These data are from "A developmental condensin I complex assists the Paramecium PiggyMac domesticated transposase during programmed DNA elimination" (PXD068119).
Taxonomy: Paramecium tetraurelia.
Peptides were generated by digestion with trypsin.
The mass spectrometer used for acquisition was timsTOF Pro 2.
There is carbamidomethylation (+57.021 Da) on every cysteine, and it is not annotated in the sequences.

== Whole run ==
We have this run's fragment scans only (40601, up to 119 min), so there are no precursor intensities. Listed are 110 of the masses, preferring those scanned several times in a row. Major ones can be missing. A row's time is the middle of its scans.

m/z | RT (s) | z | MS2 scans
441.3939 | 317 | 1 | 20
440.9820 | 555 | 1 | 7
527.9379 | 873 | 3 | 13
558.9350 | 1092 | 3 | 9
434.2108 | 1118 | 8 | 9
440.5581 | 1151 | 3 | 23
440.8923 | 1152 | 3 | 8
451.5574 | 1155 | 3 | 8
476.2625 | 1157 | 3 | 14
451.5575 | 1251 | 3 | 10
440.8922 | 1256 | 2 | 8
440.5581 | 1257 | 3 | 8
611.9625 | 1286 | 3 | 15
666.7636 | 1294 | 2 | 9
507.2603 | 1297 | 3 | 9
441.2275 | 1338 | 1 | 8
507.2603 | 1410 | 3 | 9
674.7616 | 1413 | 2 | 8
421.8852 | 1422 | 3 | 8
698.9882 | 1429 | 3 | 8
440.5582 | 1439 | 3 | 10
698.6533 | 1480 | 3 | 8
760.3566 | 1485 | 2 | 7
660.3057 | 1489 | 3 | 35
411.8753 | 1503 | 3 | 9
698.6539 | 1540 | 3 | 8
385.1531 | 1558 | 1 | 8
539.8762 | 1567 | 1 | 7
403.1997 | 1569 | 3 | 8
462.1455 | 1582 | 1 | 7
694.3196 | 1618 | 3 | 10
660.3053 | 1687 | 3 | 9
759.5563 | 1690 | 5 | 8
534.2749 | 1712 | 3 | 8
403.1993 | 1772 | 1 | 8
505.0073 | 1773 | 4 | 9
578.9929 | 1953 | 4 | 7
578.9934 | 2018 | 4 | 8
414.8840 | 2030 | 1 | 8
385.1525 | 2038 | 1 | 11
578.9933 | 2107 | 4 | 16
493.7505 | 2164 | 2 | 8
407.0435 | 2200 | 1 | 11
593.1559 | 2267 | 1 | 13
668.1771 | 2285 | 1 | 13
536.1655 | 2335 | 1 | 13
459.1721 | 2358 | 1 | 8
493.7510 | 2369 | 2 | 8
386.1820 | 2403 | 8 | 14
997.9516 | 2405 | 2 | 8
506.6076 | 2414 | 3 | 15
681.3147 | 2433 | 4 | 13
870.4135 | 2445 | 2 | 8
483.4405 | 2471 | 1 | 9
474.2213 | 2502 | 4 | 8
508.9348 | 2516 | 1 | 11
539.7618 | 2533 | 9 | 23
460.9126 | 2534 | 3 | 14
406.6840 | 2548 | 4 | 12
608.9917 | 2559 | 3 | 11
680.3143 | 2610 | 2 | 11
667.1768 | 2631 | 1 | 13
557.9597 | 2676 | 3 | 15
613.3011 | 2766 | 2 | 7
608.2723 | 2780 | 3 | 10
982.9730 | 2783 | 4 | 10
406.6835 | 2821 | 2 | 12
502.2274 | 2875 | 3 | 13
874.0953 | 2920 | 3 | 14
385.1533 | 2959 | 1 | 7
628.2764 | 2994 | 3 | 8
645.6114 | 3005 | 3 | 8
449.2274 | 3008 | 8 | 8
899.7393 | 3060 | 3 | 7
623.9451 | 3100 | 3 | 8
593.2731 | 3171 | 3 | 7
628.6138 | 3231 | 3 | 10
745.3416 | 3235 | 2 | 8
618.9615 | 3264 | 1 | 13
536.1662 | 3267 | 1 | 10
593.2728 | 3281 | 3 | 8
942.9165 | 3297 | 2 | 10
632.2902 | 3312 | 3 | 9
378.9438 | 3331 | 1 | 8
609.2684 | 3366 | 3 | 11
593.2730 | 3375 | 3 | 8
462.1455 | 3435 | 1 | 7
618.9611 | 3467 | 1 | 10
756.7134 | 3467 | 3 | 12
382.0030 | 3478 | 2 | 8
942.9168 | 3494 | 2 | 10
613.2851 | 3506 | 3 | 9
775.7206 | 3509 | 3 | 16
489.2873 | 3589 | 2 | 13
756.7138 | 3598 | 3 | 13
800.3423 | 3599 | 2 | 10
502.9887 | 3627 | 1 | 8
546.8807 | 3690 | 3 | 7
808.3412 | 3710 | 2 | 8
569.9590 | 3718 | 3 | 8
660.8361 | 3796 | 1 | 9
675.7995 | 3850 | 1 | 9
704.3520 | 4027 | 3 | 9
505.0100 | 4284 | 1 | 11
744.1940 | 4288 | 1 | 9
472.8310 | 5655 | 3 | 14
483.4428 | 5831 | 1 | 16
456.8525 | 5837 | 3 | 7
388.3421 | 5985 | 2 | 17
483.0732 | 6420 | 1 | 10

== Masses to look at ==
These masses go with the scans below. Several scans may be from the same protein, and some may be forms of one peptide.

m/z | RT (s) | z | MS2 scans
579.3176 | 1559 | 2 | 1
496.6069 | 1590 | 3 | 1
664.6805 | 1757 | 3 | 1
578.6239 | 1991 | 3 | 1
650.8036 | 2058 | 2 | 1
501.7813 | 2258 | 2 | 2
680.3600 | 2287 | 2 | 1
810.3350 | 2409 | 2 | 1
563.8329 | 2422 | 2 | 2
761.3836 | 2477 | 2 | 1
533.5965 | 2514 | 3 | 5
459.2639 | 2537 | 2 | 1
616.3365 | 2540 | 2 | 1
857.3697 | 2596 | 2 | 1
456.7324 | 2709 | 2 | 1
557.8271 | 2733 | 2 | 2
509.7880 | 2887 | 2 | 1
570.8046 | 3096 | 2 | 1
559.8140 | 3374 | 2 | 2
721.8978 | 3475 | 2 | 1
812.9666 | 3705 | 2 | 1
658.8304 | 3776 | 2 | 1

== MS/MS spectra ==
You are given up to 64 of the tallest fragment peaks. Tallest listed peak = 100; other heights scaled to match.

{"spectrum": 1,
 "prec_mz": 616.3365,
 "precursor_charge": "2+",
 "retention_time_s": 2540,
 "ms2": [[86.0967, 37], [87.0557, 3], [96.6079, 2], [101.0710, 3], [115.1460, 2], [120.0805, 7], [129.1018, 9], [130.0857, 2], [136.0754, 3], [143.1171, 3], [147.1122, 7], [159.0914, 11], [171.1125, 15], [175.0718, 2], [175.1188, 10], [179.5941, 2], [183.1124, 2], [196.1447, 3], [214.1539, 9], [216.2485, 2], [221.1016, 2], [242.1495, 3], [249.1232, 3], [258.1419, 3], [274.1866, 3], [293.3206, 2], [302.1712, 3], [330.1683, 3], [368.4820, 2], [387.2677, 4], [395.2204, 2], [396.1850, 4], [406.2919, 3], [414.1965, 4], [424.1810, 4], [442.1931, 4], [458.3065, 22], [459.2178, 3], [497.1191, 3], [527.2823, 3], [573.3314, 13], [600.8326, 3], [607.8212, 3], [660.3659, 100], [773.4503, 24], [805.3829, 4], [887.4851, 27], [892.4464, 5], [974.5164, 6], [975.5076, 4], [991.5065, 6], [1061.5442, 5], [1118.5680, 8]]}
Peptide matches:
  LGSSNISDAIVR (prob. 0.99)
Peak assignments: 86.0967 = imm. L/I | 87.0557 = imm. N | 143.1171 = a2 | 171.1125 = b2 | 175.0718 = internal SS | 175.1188 = y1 | 258.1419 = b3 | 274.1866 = y2 | 387.2677 = y3 | 442.1931 = b5-NH3 | 458.3065 = y4 | 459.2178 = b5 | 573.3314 = y5 | 607.8212 = prec-NH3++ | 660.3659 = y6 | 773.4503 = y7 | 887.4851 = y8 | 974.5164 = y9 | 1061.5442 = y10 | 1118.5680 = y11

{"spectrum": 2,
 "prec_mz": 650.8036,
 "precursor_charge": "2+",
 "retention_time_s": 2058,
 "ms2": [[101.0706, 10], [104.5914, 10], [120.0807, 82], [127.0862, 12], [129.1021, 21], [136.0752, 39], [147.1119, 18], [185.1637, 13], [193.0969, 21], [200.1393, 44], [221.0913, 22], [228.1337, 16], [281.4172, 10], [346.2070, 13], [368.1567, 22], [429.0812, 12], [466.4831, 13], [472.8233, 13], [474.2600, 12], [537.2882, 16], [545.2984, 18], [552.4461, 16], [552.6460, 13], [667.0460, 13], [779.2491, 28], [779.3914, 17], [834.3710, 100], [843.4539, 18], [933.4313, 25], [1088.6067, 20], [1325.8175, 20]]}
Peptide matches:
  GYFVCEAGAAQK (prob. 0.99)
Peak assignments: 101.0706 = imm. Q | 120.0807 = imm. F | 129.1021 = y1-H2O | 136.0752 = imm. Y | 147.1119 = y1 | 193.0969 = a2 | 221.0913 = b2 | 346.2070 = y3 | 368.1567 = b3 | 474.2600 = y5 | 545.2984 = y6 | 834.3710 = y8 | 933.4313 = y9

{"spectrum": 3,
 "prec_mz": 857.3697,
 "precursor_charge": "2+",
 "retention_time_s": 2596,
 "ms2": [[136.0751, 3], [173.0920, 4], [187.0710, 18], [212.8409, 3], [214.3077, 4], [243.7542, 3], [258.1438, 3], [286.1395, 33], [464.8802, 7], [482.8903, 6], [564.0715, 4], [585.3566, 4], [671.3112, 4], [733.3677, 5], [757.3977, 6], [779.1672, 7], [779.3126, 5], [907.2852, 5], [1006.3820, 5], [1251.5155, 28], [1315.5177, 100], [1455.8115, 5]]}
Peptide matches:
  GEVIPCEEEM[+15.9949]DVYK (prob. 0.90)
Peak assignments: 136.0751 = imm. Y | 187.0710 = b2 | 258.1438 = a3 | 286.1395 = b3 | 671.3112 = y5 | 1251.5155 = y10-CH4SO | 1315.5177 = y10

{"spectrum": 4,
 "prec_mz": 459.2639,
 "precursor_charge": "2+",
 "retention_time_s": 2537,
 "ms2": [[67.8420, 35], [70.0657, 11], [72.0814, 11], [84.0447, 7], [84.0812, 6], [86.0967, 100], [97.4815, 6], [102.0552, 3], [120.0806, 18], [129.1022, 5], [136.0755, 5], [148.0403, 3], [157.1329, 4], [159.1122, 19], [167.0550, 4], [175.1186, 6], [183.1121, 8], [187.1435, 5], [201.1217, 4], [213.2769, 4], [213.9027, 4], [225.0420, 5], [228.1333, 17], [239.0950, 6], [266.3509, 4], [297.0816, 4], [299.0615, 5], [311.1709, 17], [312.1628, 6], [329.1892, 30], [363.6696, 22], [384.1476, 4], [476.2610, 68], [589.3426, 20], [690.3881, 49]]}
Peptide matches:
  LNTIFPGR (prob. 0.95)
Peak assignments: 70.0657 = imm. P | 86.0967 = imm. L/I | 120.0806 = imm. F | 175.1186 = y1 | 228.1333 = b2 | 311.1709 = b3-H2O | 312.1628 = y3-NH3 | 329.1892 = y3 | 476.2610 = y4 | 589.3426 = b5 | 690.3881 = y6

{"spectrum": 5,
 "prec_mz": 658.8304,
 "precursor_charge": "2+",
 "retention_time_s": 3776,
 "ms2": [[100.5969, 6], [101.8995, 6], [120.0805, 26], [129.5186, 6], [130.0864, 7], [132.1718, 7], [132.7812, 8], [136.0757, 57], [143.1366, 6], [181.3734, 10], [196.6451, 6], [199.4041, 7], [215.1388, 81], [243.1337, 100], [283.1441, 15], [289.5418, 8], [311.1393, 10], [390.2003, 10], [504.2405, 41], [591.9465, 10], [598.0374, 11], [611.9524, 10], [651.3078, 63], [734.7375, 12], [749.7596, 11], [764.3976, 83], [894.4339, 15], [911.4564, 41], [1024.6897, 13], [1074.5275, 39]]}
Peptide matches:
  IEYFIFNNEK (prob. 0.99)
Peak assignments: 120.0805 = imm. F | 130.0864 = y1-NH3 | 136.0757 = imm. Y | 215.1388 = a2 | 243.1337 = b2 | 283.1441 = internal YF-CO | 311.1393 = internal YF | 390.2003 = y3 | 504.2405 = y4 | 651.3078 = y5 | 764.3976 = y6 | 894.4339 = y7-NH3 | 911.4564 = y7 | 1074.5275 = y8

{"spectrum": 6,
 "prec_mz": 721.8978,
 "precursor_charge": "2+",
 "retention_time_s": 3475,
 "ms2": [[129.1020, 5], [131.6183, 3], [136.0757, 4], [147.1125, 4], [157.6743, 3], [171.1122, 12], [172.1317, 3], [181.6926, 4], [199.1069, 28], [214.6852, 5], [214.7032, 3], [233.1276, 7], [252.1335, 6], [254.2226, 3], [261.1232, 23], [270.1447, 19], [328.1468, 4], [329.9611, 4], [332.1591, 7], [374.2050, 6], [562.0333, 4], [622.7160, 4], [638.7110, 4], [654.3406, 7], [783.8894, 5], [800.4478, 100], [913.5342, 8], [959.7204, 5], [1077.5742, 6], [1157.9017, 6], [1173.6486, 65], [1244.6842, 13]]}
Peptide matches:
  TPAPYIPTELNVK (prob. 0.90)
Peak assignments: 129.1020 = y1-H2O | 136.0757 = imm. Y | 147.1125 = y1 | 171.1122 = a2 | 199.1069 = b2 | 233.1276 = internal PY-CO | 252.1335 = b3-H2O | 261.1232 = internal PY | 270.1447 = b3 | 328.1468 = internal PTE | 332.1591 = internal APY | 374.2050 = internal PYI | 654.3406 = internal PTELNV | 800.4478 = y7 | 913.5342 = y8 | 1173.6486 = y10 | 1244.6842 = y11

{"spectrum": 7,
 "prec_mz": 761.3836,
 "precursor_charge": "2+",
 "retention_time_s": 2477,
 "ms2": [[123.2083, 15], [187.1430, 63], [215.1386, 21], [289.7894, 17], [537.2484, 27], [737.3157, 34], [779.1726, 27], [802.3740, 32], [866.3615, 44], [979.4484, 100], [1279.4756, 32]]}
Peptide matches:
  TLTNLIESNGGQM[+15.9949]K (prob. 0.90)
Peak assignments: 187.1430 = a2 | 215.1386 = b2 | 737.3157 = y7 | 802.3740 = y8-CH4SO | 866.3615 = y8 | 979.4484 = y9

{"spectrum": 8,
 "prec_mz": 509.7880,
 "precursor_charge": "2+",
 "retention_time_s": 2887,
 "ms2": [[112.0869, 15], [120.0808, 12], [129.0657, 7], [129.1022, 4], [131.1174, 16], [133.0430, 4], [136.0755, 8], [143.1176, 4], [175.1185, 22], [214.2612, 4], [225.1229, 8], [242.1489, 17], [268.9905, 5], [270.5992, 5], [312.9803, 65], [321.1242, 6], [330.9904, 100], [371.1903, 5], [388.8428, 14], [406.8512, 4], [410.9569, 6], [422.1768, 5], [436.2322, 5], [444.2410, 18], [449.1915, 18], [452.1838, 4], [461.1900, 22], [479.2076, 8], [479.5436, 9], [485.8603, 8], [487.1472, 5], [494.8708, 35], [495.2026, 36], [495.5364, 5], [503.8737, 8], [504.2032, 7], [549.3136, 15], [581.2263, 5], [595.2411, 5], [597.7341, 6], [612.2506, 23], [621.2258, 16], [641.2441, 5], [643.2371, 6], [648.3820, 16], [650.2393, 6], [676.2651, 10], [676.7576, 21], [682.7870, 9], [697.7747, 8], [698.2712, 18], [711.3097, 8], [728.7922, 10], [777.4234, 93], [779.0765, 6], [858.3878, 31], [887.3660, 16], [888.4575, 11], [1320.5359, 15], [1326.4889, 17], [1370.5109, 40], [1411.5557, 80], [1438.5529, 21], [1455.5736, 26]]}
Peptide matches:
  LQEVLNFR (prob. 0.99)
Peak assignments: 112.0869 = imm. R-NH3 | 120.0808 = imm. F | 175.1185 = y1 | 225.1229 = b2-NH3 | 242.1489 = b2 | 371.1903 = b3 | 436.2322 = y3 | 444.2410 = y7-H2O++ | 549.3136 = y4 | 648.3820 = y5 | 777.4234 = y6 | 888.4575 = y7-NH3

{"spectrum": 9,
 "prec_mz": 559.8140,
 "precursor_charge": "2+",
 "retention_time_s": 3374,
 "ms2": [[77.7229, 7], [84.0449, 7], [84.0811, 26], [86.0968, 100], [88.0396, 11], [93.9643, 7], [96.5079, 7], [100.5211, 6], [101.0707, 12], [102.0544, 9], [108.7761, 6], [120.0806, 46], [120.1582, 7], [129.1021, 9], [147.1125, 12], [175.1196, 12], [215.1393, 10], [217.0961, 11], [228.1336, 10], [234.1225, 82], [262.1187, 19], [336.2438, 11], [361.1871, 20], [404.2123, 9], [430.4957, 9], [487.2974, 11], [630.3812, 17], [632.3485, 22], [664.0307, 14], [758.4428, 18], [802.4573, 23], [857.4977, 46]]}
Peptide matches:
  NFVQLLQEK (prob. 0.98)
Peak assignments: 84.0449 = imm. E-H2O | 84.0811 = imm. K-NH3 | 86.0968 = imm. L/I | 101.0707 = imm. Q | 102.0544 = imm. E | 120.0806 = imm. F | 129.1021 = y1-H2O | 147.1125 = y1 | 228.1336 = internal VQ | 234.1225 = a2 | 262.1187 = b2 | 361.1871 = b3 | 404.2123 = y3 | 630.3812 = y5 | 758.4428 = y6 | 857.4977 = y7

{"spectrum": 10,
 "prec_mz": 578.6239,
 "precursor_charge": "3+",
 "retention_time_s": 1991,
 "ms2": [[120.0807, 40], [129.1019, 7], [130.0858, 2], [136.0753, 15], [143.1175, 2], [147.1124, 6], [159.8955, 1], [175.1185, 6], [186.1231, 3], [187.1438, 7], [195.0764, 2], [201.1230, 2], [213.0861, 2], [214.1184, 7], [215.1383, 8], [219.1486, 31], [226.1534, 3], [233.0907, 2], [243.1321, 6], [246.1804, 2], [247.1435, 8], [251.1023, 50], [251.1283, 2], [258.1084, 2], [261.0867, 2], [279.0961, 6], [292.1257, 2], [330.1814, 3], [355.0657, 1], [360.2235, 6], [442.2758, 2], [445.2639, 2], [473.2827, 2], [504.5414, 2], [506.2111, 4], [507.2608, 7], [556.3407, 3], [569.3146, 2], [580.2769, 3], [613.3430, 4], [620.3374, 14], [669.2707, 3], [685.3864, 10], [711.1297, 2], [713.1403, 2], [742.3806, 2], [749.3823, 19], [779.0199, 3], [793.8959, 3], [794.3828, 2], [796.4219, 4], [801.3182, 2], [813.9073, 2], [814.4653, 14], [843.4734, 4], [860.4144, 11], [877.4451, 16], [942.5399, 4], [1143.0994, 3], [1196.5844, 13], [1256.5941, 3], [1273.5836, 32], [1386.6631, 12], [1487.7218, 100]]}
Peptide matches:
  FVTINVENNEENRR (prob. 0.99)
Peak assignments: 120.0807 = imm. F | 175.1185 = y1 | 186.1231 = internal NV-CO | 187.1438 = internal TI-CO | 201.1230 = internal VT | 214.1184 = internal NV | 215.1383 = internal TI | 219.1486 = a2 | 247.1435 = b2 | 330.1814 = b3-H2O | 445.2639 = y3 | 580.2769 = y9++ | 793.8959 = y13++ | 1273.5836 = y10 | 1386.6631 = y11 | 1487.7218 = y12

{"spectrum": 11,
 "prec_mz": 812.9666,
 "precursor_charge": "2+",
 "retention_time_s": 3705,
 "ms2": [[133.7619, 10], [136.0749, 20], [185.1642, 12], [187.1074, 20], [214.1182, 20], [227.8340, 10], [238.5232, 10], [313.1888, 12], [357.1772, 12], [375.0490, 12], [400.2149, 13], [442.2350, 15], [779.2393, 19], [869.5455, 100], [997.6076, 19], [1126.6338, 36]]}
Peptide matches:
  SVVNVEQPILSAQLK (prob. 0.90)
Peak assignments: 187.1074 = b2 | 214.1182 = internal VN | 313.1888 = internal VVN | 357.1772 = internal VEQ | 400.2149 = b4 | 869.5455 = y8 | 997.6076 = y9 | 1126.6338 = y10

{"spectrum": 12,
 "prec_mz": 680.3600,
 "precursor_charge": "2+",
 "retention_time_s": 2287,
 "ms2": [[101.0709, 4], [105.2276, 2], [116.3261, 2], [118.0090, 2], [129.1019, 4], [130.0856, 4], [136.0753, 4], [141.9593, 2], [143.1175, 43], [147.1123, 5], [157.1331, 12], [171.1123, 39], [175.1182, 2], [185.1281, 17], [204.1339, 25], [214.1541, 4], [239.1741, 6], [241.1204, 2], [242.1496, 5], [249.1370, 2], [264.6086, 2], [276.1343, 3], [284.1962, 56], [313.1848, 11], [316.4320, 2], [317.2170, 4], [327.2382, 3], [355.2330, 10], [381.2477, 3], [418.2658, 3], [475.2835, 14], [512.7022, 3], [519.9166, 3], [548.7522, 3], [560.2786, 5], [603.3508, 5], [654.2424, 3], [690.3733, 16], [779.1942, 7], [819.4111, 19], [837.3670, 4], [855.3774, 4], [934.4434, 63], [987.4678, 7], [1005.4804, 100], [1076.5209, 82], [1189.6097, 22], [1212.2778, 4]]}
Peptide matches:
  GILAADESQGTIGK (prob. 0.99)
Peak assignments: 101.0709 = imm. Q | 129.1019 = y1-H2O | 130.0856 = y1-NH3 | 143.1175 = a2 | 147.1123 = y1 | 157.1331 = internal LA-CO | 171.1123 = b2 | 185.1281 = internal LA | 204.1339 = y2 | 284.1962 = b3 | 317.2170 = y3 | 327.2382 = a4 | 355.2330 = b4 | 418.2658 = y4 | 475.2835 = y5 | 603.3508 = y6 | 690.3733 = y7 | 819.4111 = y8 | 934.4434 = y9 | 987.4678 = y10-H2O | 1005.4804 = y10 | 1076.5209 = y11 | 1189.6097 = y12

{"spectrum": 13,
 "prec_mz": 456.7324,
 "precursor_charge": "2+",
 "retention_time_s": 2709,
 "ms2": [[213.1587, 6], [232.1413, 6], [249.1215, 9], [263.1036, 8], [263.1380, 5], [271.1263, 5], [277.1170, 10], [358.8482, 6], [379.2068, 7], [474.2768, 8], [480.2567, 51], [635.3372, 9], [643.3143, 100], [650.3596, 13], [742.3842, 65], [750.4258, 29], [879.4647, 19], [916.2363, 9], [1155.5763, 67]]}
Peptide matches:
  FDAVTFGR (prob. 0.99)
Peak assignments: 232.1413 = y2 | 263.1036 = b2 | 379.2068 = y3 | 480.2567 = y4 | 650.3596 = y6

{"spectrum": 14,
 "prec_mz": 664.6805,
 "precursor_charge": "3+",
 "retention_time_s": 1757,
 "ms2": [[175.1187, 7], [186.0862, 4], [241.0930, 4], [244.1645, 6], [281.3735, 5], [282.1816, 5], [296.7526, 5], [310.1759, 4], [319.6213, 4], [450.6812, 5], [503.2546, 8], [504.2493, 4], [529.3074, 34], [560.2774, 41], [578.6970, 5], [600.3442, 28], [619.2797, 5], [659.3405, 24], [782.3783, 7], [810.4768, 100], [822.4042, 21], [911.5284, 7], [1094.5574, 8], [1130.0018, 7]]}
Peptide matches:
  QTHSSLQNGQTPLAPSAVR (prob. 0.90)
Peak assignments: 175.1187 = y1 | 186.0862 = internal GQ | 282.1816 = internal PLA | 529.3074 = y5 | 600.3442 = y6 | 782.3783 = b7 | 810.4768 = y8 | 911.5284 = y9

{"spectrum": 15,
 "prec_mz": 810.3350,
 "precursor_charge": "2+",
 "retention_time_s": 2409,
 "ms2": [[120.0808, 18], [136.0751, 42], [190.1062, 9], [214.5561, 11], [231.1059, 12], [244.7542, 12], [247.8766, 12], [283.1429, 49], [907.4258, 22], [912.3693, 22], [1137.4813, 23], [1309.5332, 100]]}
Peptide matches:
  FYGDDDCQITETR (prob. 0.90)
Peak assignments: 120.0808 = imm. F | 136.0751 = imm. Y | 283.1429 = a2 | 907.4258 = y7 | 1137.4813 = y9 | 1309.5332 = y11

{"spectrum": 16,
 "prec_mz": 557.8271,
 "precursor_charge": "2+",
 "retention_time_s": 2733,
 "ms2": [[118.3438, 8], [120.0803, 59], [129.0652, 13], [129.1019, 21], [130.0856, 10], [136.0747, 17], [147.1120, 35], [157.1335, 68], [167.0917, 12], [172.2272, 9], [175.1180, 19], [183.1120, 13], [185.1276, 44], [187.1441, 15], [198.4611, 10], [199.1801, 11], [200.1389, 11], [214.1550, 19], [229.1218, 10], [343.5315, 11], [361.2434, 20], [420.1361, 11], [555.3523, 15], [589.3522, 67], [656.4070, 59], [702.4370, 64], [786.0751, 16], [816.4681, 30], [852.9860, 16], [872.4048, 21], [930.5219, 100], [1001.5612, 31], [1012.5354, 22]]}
Peptide matches:
  LANNLVETLK (prob. 0.99)
Peak assignments: 129.1019 = y1-H2O | 130.0856 = y1-NH3 | 147.1120 = y1 | 157.1335 = a2 | 185.1276 = b2 | 361.2434 = y3 | 589.3522 = y5 | 702.4370 = y6 | 930.5219 = y8 | 1001.5612 = y9

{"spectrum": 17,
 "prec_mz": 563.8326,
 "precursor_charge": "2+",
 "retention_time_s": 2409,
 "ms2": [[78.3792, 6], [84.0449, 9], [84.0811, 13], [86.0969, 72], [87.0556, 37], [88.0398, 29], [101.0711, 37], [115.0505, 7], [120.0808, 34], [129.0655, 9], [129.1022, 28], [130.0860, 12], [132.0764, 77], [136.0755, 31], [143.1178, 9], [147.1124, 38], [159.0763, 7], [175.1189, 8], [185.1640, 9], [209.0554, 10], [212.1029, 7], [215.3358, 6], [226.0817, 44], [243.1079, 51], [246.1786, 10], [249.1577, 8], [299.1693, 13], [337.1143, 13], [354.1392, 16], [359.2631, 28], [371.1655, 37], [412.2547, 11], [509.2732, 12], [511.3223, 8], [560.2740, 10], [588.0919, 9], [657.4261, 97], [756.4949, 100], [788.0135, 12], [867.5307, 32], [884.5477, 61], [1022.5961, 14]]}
Peptide matches:
  NQQVGLQLVK (prob. 0.99)
Peak assignments: 84.0449 = imm. Q-NH3 | 84.0811 = imm. K-NH3 | 86.0969 = imm. L/I | 87.0556 = a1 | 101.0711 = imm. Q | 129.1022 = y1-H2O | 130.0860 = y1-NH3 | 147.1124 = y1 | 226.0817 = b2-NH3 | 243.1079 = b2 | 246.1786 = y2 | 299.1693 = internal GLQ | 354.1392 = b3-NH3 | 359.2631 = y3 | 371.1655 = b3 | 412.2547 = internal GLQL | 657.4261 = y6 | 756.4949 = y7 | 867.5307 = y8-NH3 | 884.5477 = y8

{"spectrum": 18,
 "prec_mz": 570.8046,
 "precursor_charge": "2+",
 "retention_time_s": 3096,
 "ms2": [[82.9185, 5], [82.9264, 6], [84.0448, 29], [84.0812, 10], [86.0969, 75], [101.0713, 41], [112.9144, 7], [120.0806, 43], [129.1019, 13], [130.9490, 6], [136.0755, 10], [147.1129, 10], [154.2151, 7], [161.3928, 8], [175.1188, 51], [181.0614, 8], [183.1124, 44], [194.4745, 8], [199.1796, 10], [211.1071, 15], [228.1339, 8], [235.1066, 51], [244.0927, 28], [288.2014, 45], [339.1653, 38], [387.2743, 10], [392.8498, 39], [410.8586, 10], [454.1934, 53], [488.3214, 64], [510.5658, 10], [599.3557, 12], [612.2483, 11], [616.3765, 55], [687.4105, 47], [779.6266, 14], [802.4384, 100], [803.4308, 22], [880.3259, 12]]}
Peptide matches:
  [-17.0265]-QVQDAQTVLR (prob. 0.99)
Peak assignments: 84.0448 = a1 | 86.0969 = imm. L/I | 101.0713 = imm. Q | 175.1188 = y1 | 183.1124 = a2 | 211.1071 = b2 | 228.1339 = internal VQ | 244.0927 = internal QD | 288.2014 = y2 | 339.1653 = b3 | 387.2743 = y3 | 454.1934 = b4 | 488.3214 = y4 | 599.3557 = y5-NH3 | 616.3765 = y5 | 687.4105 = y6 | 802.4384 = y7

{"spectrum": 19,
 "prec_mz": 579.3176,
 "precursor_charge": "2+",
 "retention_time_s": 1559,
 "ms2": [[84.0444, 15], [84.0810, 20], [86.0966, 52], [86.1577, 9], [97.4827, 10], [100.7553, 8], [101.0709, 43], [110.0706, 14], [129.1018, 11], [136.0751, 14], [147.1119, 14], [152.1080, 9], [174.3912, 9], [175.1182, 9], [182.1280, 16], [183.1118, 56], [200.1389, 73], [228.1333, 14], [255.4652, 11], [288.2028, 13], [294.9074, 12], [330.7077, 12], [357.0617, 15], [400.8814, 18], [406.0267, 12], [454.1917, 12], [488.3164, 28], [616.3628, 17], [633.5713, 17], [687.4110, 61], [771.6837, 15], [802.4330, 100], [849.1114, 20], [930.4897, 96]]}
Compared with scan 18, this peptide measures about 17.03 Da heavier. The peaks in common include that scan's y1, y2, y4, y6 and y7. Shifted by that mass: that scan's b2 to 228.1333.
Peptide matches:
  QVQDAQTVLR (prob. 0.99)
Peak assignments: 84.0444 = imm. Q-NH3 | 86.0966 = imm. L/I | 101.0709 = a1 | 175.1182 = y1 | 200.1389 = a2 | 228.1333 = b2 | 288.2028 = y2 | 454.1917 = b4-NH3 | 488.3164 = y4 | 687.4110 = y6 | 802.4330 = y7 | 930.4897 = y8

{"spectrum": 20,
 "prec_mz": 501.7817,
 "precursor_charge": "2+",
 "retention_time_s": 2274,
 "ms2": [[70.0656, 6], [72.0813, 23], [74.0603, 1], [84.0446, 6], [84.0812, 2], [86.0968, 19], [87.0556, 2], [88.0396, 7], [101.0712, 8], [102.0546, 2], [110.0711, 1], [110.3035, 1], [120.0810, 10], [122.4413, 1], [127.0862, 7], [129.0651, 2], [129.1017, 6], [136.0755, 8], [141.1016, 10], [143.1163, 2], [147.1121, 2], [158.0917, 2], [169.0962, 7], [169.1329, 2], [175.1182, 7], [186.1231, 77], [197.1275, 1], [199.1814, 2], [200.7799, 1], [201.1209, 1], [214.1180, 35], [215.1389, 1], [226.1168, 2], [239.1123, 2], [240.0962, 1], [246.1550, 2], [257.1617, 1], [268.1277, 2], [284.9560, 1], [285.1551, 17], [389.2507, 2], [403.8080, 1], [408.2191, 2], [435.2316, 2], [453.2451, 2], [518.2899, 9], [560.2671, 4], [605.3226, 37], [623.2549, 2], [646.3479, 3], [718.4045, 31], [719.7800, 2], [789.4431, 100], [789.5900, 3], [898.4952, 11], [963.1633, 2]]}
Peptide matches:
  NVAISELTR (prob. 0.99)
Peak assignments: 72.0813 = imm. V | 74.0603 = imm. T | 84.0446 = imm. E-H2O | 86.0968 = imm. L/I | 87.0556 = a1 | 102.0546 = imm. E | 158.0917 = y1-NH3 | 175.1182 = y1 | 186.1231 = a2 | 197.1275 = internal LT-H2O | 201.1209 = internal IS | 214.1180 = b2 | 215.1389 = internal LT | 257.1617 = a3 | 268.1277 = b3-NH3 | 285.1551 = b3 | 389.2507 = y3 | 518.2899 = y4 | 605.3226 = y5 | 718.4045 = y6 | 789.4431 = y7

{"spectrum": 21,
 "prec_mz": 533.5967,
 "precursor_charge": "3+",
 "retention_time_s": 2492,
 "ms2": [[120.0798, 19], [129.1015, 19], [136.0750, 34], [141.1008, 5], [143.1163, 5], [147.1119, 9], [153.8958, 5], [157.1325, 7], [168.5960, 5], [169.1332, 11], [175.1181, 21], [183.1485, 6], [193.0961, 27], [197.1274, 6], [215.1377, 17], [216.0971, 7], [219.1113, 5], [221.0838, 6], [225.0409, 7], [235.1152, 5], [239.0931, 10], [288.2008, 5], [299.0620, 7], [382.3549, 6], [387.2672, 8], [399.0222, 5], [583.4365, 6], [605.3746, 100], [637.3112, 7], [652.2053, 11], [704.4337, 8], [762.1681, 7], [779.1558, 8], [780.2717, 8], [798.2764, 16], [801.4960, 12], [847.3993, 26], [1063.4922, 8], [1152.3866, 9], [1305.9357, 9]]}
Peptide matches:
  ECHENQPVAFVIR (prob. 0.99)
Peak assignments: 120.0798 = imm. F | 169.1332 = internal PV-CO | 175.1181 = y1 | 197.1274 = internal PV | 219.1113 = internal AF | 288.2008 = y2 | 387.2672 = y3 | 605.3746 = y5 | 652.2053 = b5-H2O | 704.4337 = y6 | 780.2717 = b6-H2O | 798.2764 = b6 | 801.4960 = y7

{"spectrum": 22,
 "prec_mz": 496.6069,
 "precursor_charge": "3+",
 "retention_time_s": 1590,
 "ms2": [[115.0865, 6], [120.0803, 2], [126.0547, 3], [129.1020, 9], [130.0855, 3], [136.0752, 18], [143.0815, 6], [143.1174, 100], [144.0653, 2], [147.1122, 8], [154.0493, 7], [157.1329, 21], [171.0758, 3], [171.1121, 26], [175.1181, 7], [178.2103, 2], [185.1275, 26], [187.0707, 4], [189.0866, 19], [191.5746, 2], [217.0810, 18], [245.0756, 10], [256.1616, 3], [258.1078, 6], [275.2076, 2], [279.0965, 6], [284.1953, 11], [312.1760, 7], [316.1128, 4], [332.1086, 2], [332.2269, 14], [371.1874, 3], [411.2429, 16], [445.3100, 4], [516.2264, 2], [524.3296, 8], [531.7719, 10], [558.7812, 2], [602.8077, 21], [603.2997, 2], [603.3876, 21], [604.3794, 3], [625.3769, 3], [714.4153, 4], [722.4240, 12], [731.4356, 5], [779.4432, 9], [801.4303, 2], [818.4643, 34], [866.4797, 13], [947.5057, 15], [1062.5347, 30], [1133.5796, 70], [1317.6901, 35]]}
Relative to scan 12, the neutral mass is about 128.09 Da heavier. Shared peaks include scan 12's b2, b3 and y1. Shifted by that mass: scan 12's y2 to 332.2269 (y3 here), y3 to 445.3100 (y4 here), y6 to 731.4356 (y7 here), y7 to 818.4643 (y8 here), y8 to 947.5057 (y9 here).
Peptide matches:
  GILAADESQGTIGKK (prob. 0.99)
Peak assignments: 115.0865 = internal AA-CO | 129.1020 = y1-H2O | 130.0855 = y1-NH3 | 143.0815 = internal AA | 143.1174 = a2 | 147.1122 = y1 | 157.1329 = internal LA-CO | 171.1121 = b2 | 185.1275 = internal LA | 187.0707 = internal AD | 245.0756 = internal DE | 256.1616 = internal LAA | 258.1078 = internal AAD | 275.2076 = y2 | 284.1953 = b3 | 316.1128 = internal ADE | 332.1086 = internal DES | 332.2269 = y3 | 371.1874 = internal LAAD | 445.3100 = y4 | 531.7719 = y10++ | 558.7812 = y11-NH3++ | 602.8077 = y12++ | 714.4153 = y7-NH3 | 731.4356 = y7 | 818.4643 = y8 | 947.5057 = y9 | 1062.5347 = y10 | 1133.5796 = y11 | 1317.6901 = y13
Likely interfering peptide: SEYDESGPTIVHR/3 at m/z 497.24, with 175.1181 = y1 | 217.0810 = b2 | 312.1760 = y2 | 411.2429 = y3 | 524.3296 = y4 | 625.3769 = y5 | 722.4240 = y6 | 779.4432 = y7 | 866.4797 = y8

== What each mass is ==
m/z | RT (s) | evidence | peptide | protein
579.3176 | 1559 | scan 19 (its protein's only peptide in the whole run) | QVQDAQTVLR | Trichocyst matrix protein (A0E345) (rests on one peptide)
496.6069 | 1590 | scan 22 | GILAADESQGTIGKK | Fructose-bisphosphate aldolase (A0EDL8)
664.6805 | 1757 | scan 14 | QTHSSLQNGQTPLAPSAVR | NADH:flavin oxidoreductase/NADH oxidase N-terminal domain-containing protein (A0CIU9)
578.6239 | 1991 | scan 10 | FVTINVENNEENRR | Fructose-bisphosphate aldolase (A0EDL8)
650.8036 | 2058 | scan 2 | GYFVCEAGAAQK | DNA polymerase (A0CMJ3)
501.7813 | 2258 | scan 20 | NVAISELTR | DNA polymerase (A0CMJ3)
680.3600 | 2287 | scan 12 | GILAADESQGTIGK | Fructose-bisphosphate aldolase (A0EDL8)
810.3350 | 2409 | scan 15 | FYGDDDCQITETR | DNA polymerase (A0CMJ3)
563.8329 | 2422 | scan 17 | NQQVGLQLVK | DNA polymerase (A0CMJ3)
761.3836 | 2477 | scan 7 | TLTNLIESNGGQM[+15.9949]K | DNA polymerase (A0CMJ3)
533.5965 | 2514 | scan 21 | ECHENQPVAFVIR | MORN repeat protein (A0DEV6)
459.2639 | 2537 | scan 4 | LNTIFPGR | NADH:flavin oxidoreductase/NADH oxidase N-terminal domain-containing protein (A0CIU9)
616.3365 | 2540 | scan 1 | LGSSNISDAIVR | Uncharacterized protein (A0CY71)
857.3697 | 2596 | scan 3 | GEVIPCEEEM[+15.9949]DVYK | DNA polymerase (A0CMJ3)
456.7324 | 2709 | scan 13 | FDAVTFGR | a variant or close relative of NADH:flavin oxidoreductase/NADH oxidase N-terminal domain-containing protein (A0CIU9)
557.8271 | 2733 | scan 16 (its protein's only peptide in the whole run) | LANNLVETLK | PCI domain-containing protein (A0CRP8) (rests on one peptide)
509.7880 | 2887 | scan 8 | LQEVLNFR | MORN repeat protein (A0DEV6)
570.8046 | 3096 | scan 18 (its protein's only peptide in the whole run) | [-17.0265]-QVQDAQTVLR | Trichocyst matrix protein (A0E345) (rests on one peptide)
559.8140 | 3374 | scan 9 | NFVQLLQEK | Fructose-bisphosphate aldolase (A0EDL8)
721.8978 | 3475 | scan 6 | TPAPYIPTELNVK | NADH:flavin oxidoreductase/NADH oxidase N-terminal domain-containing protein (A0CIU9)
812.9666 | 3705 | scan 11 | SVVNVEQPILSAQLK | DNA polymerase (A0CMJ3)
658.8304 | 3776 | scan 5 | IEYFIFNNEK | MORN repeat protein (A0DEV6)

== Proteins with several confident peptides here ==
- Scans 2, 3, 7, 11, 15, 17 and 20: 7 peptides of DNA polymerase (GSPATT00008489001, A0CMJ3). These scans cover residues 23-36, 214-226, 241-255, 276-287, 371-379, 412-421 and 589-602 of its 616 residues.
- Scans 4, 6, 13 and 14: 4 peptides of NADH:flavin oxidoreductase/NADH oxidase N-terminal domain-containing protein (GSPATT00007851001, A0CIU9) or of its close relatives.
- Scans 5, 8 and 21: 3 peptides of MORN repeat protein (GSPATT00016399001, A0DEV6). These scans cover residues 9-21 and 113-130 of its 356 residues.
- Scans 9, 10, 12 and 22: 4 peptides of Fructose-bisphosphate aldolase (GSPATT00025729001, A0EDL8). These scans cover residues 24-52 and 87-95 of its 359 residues.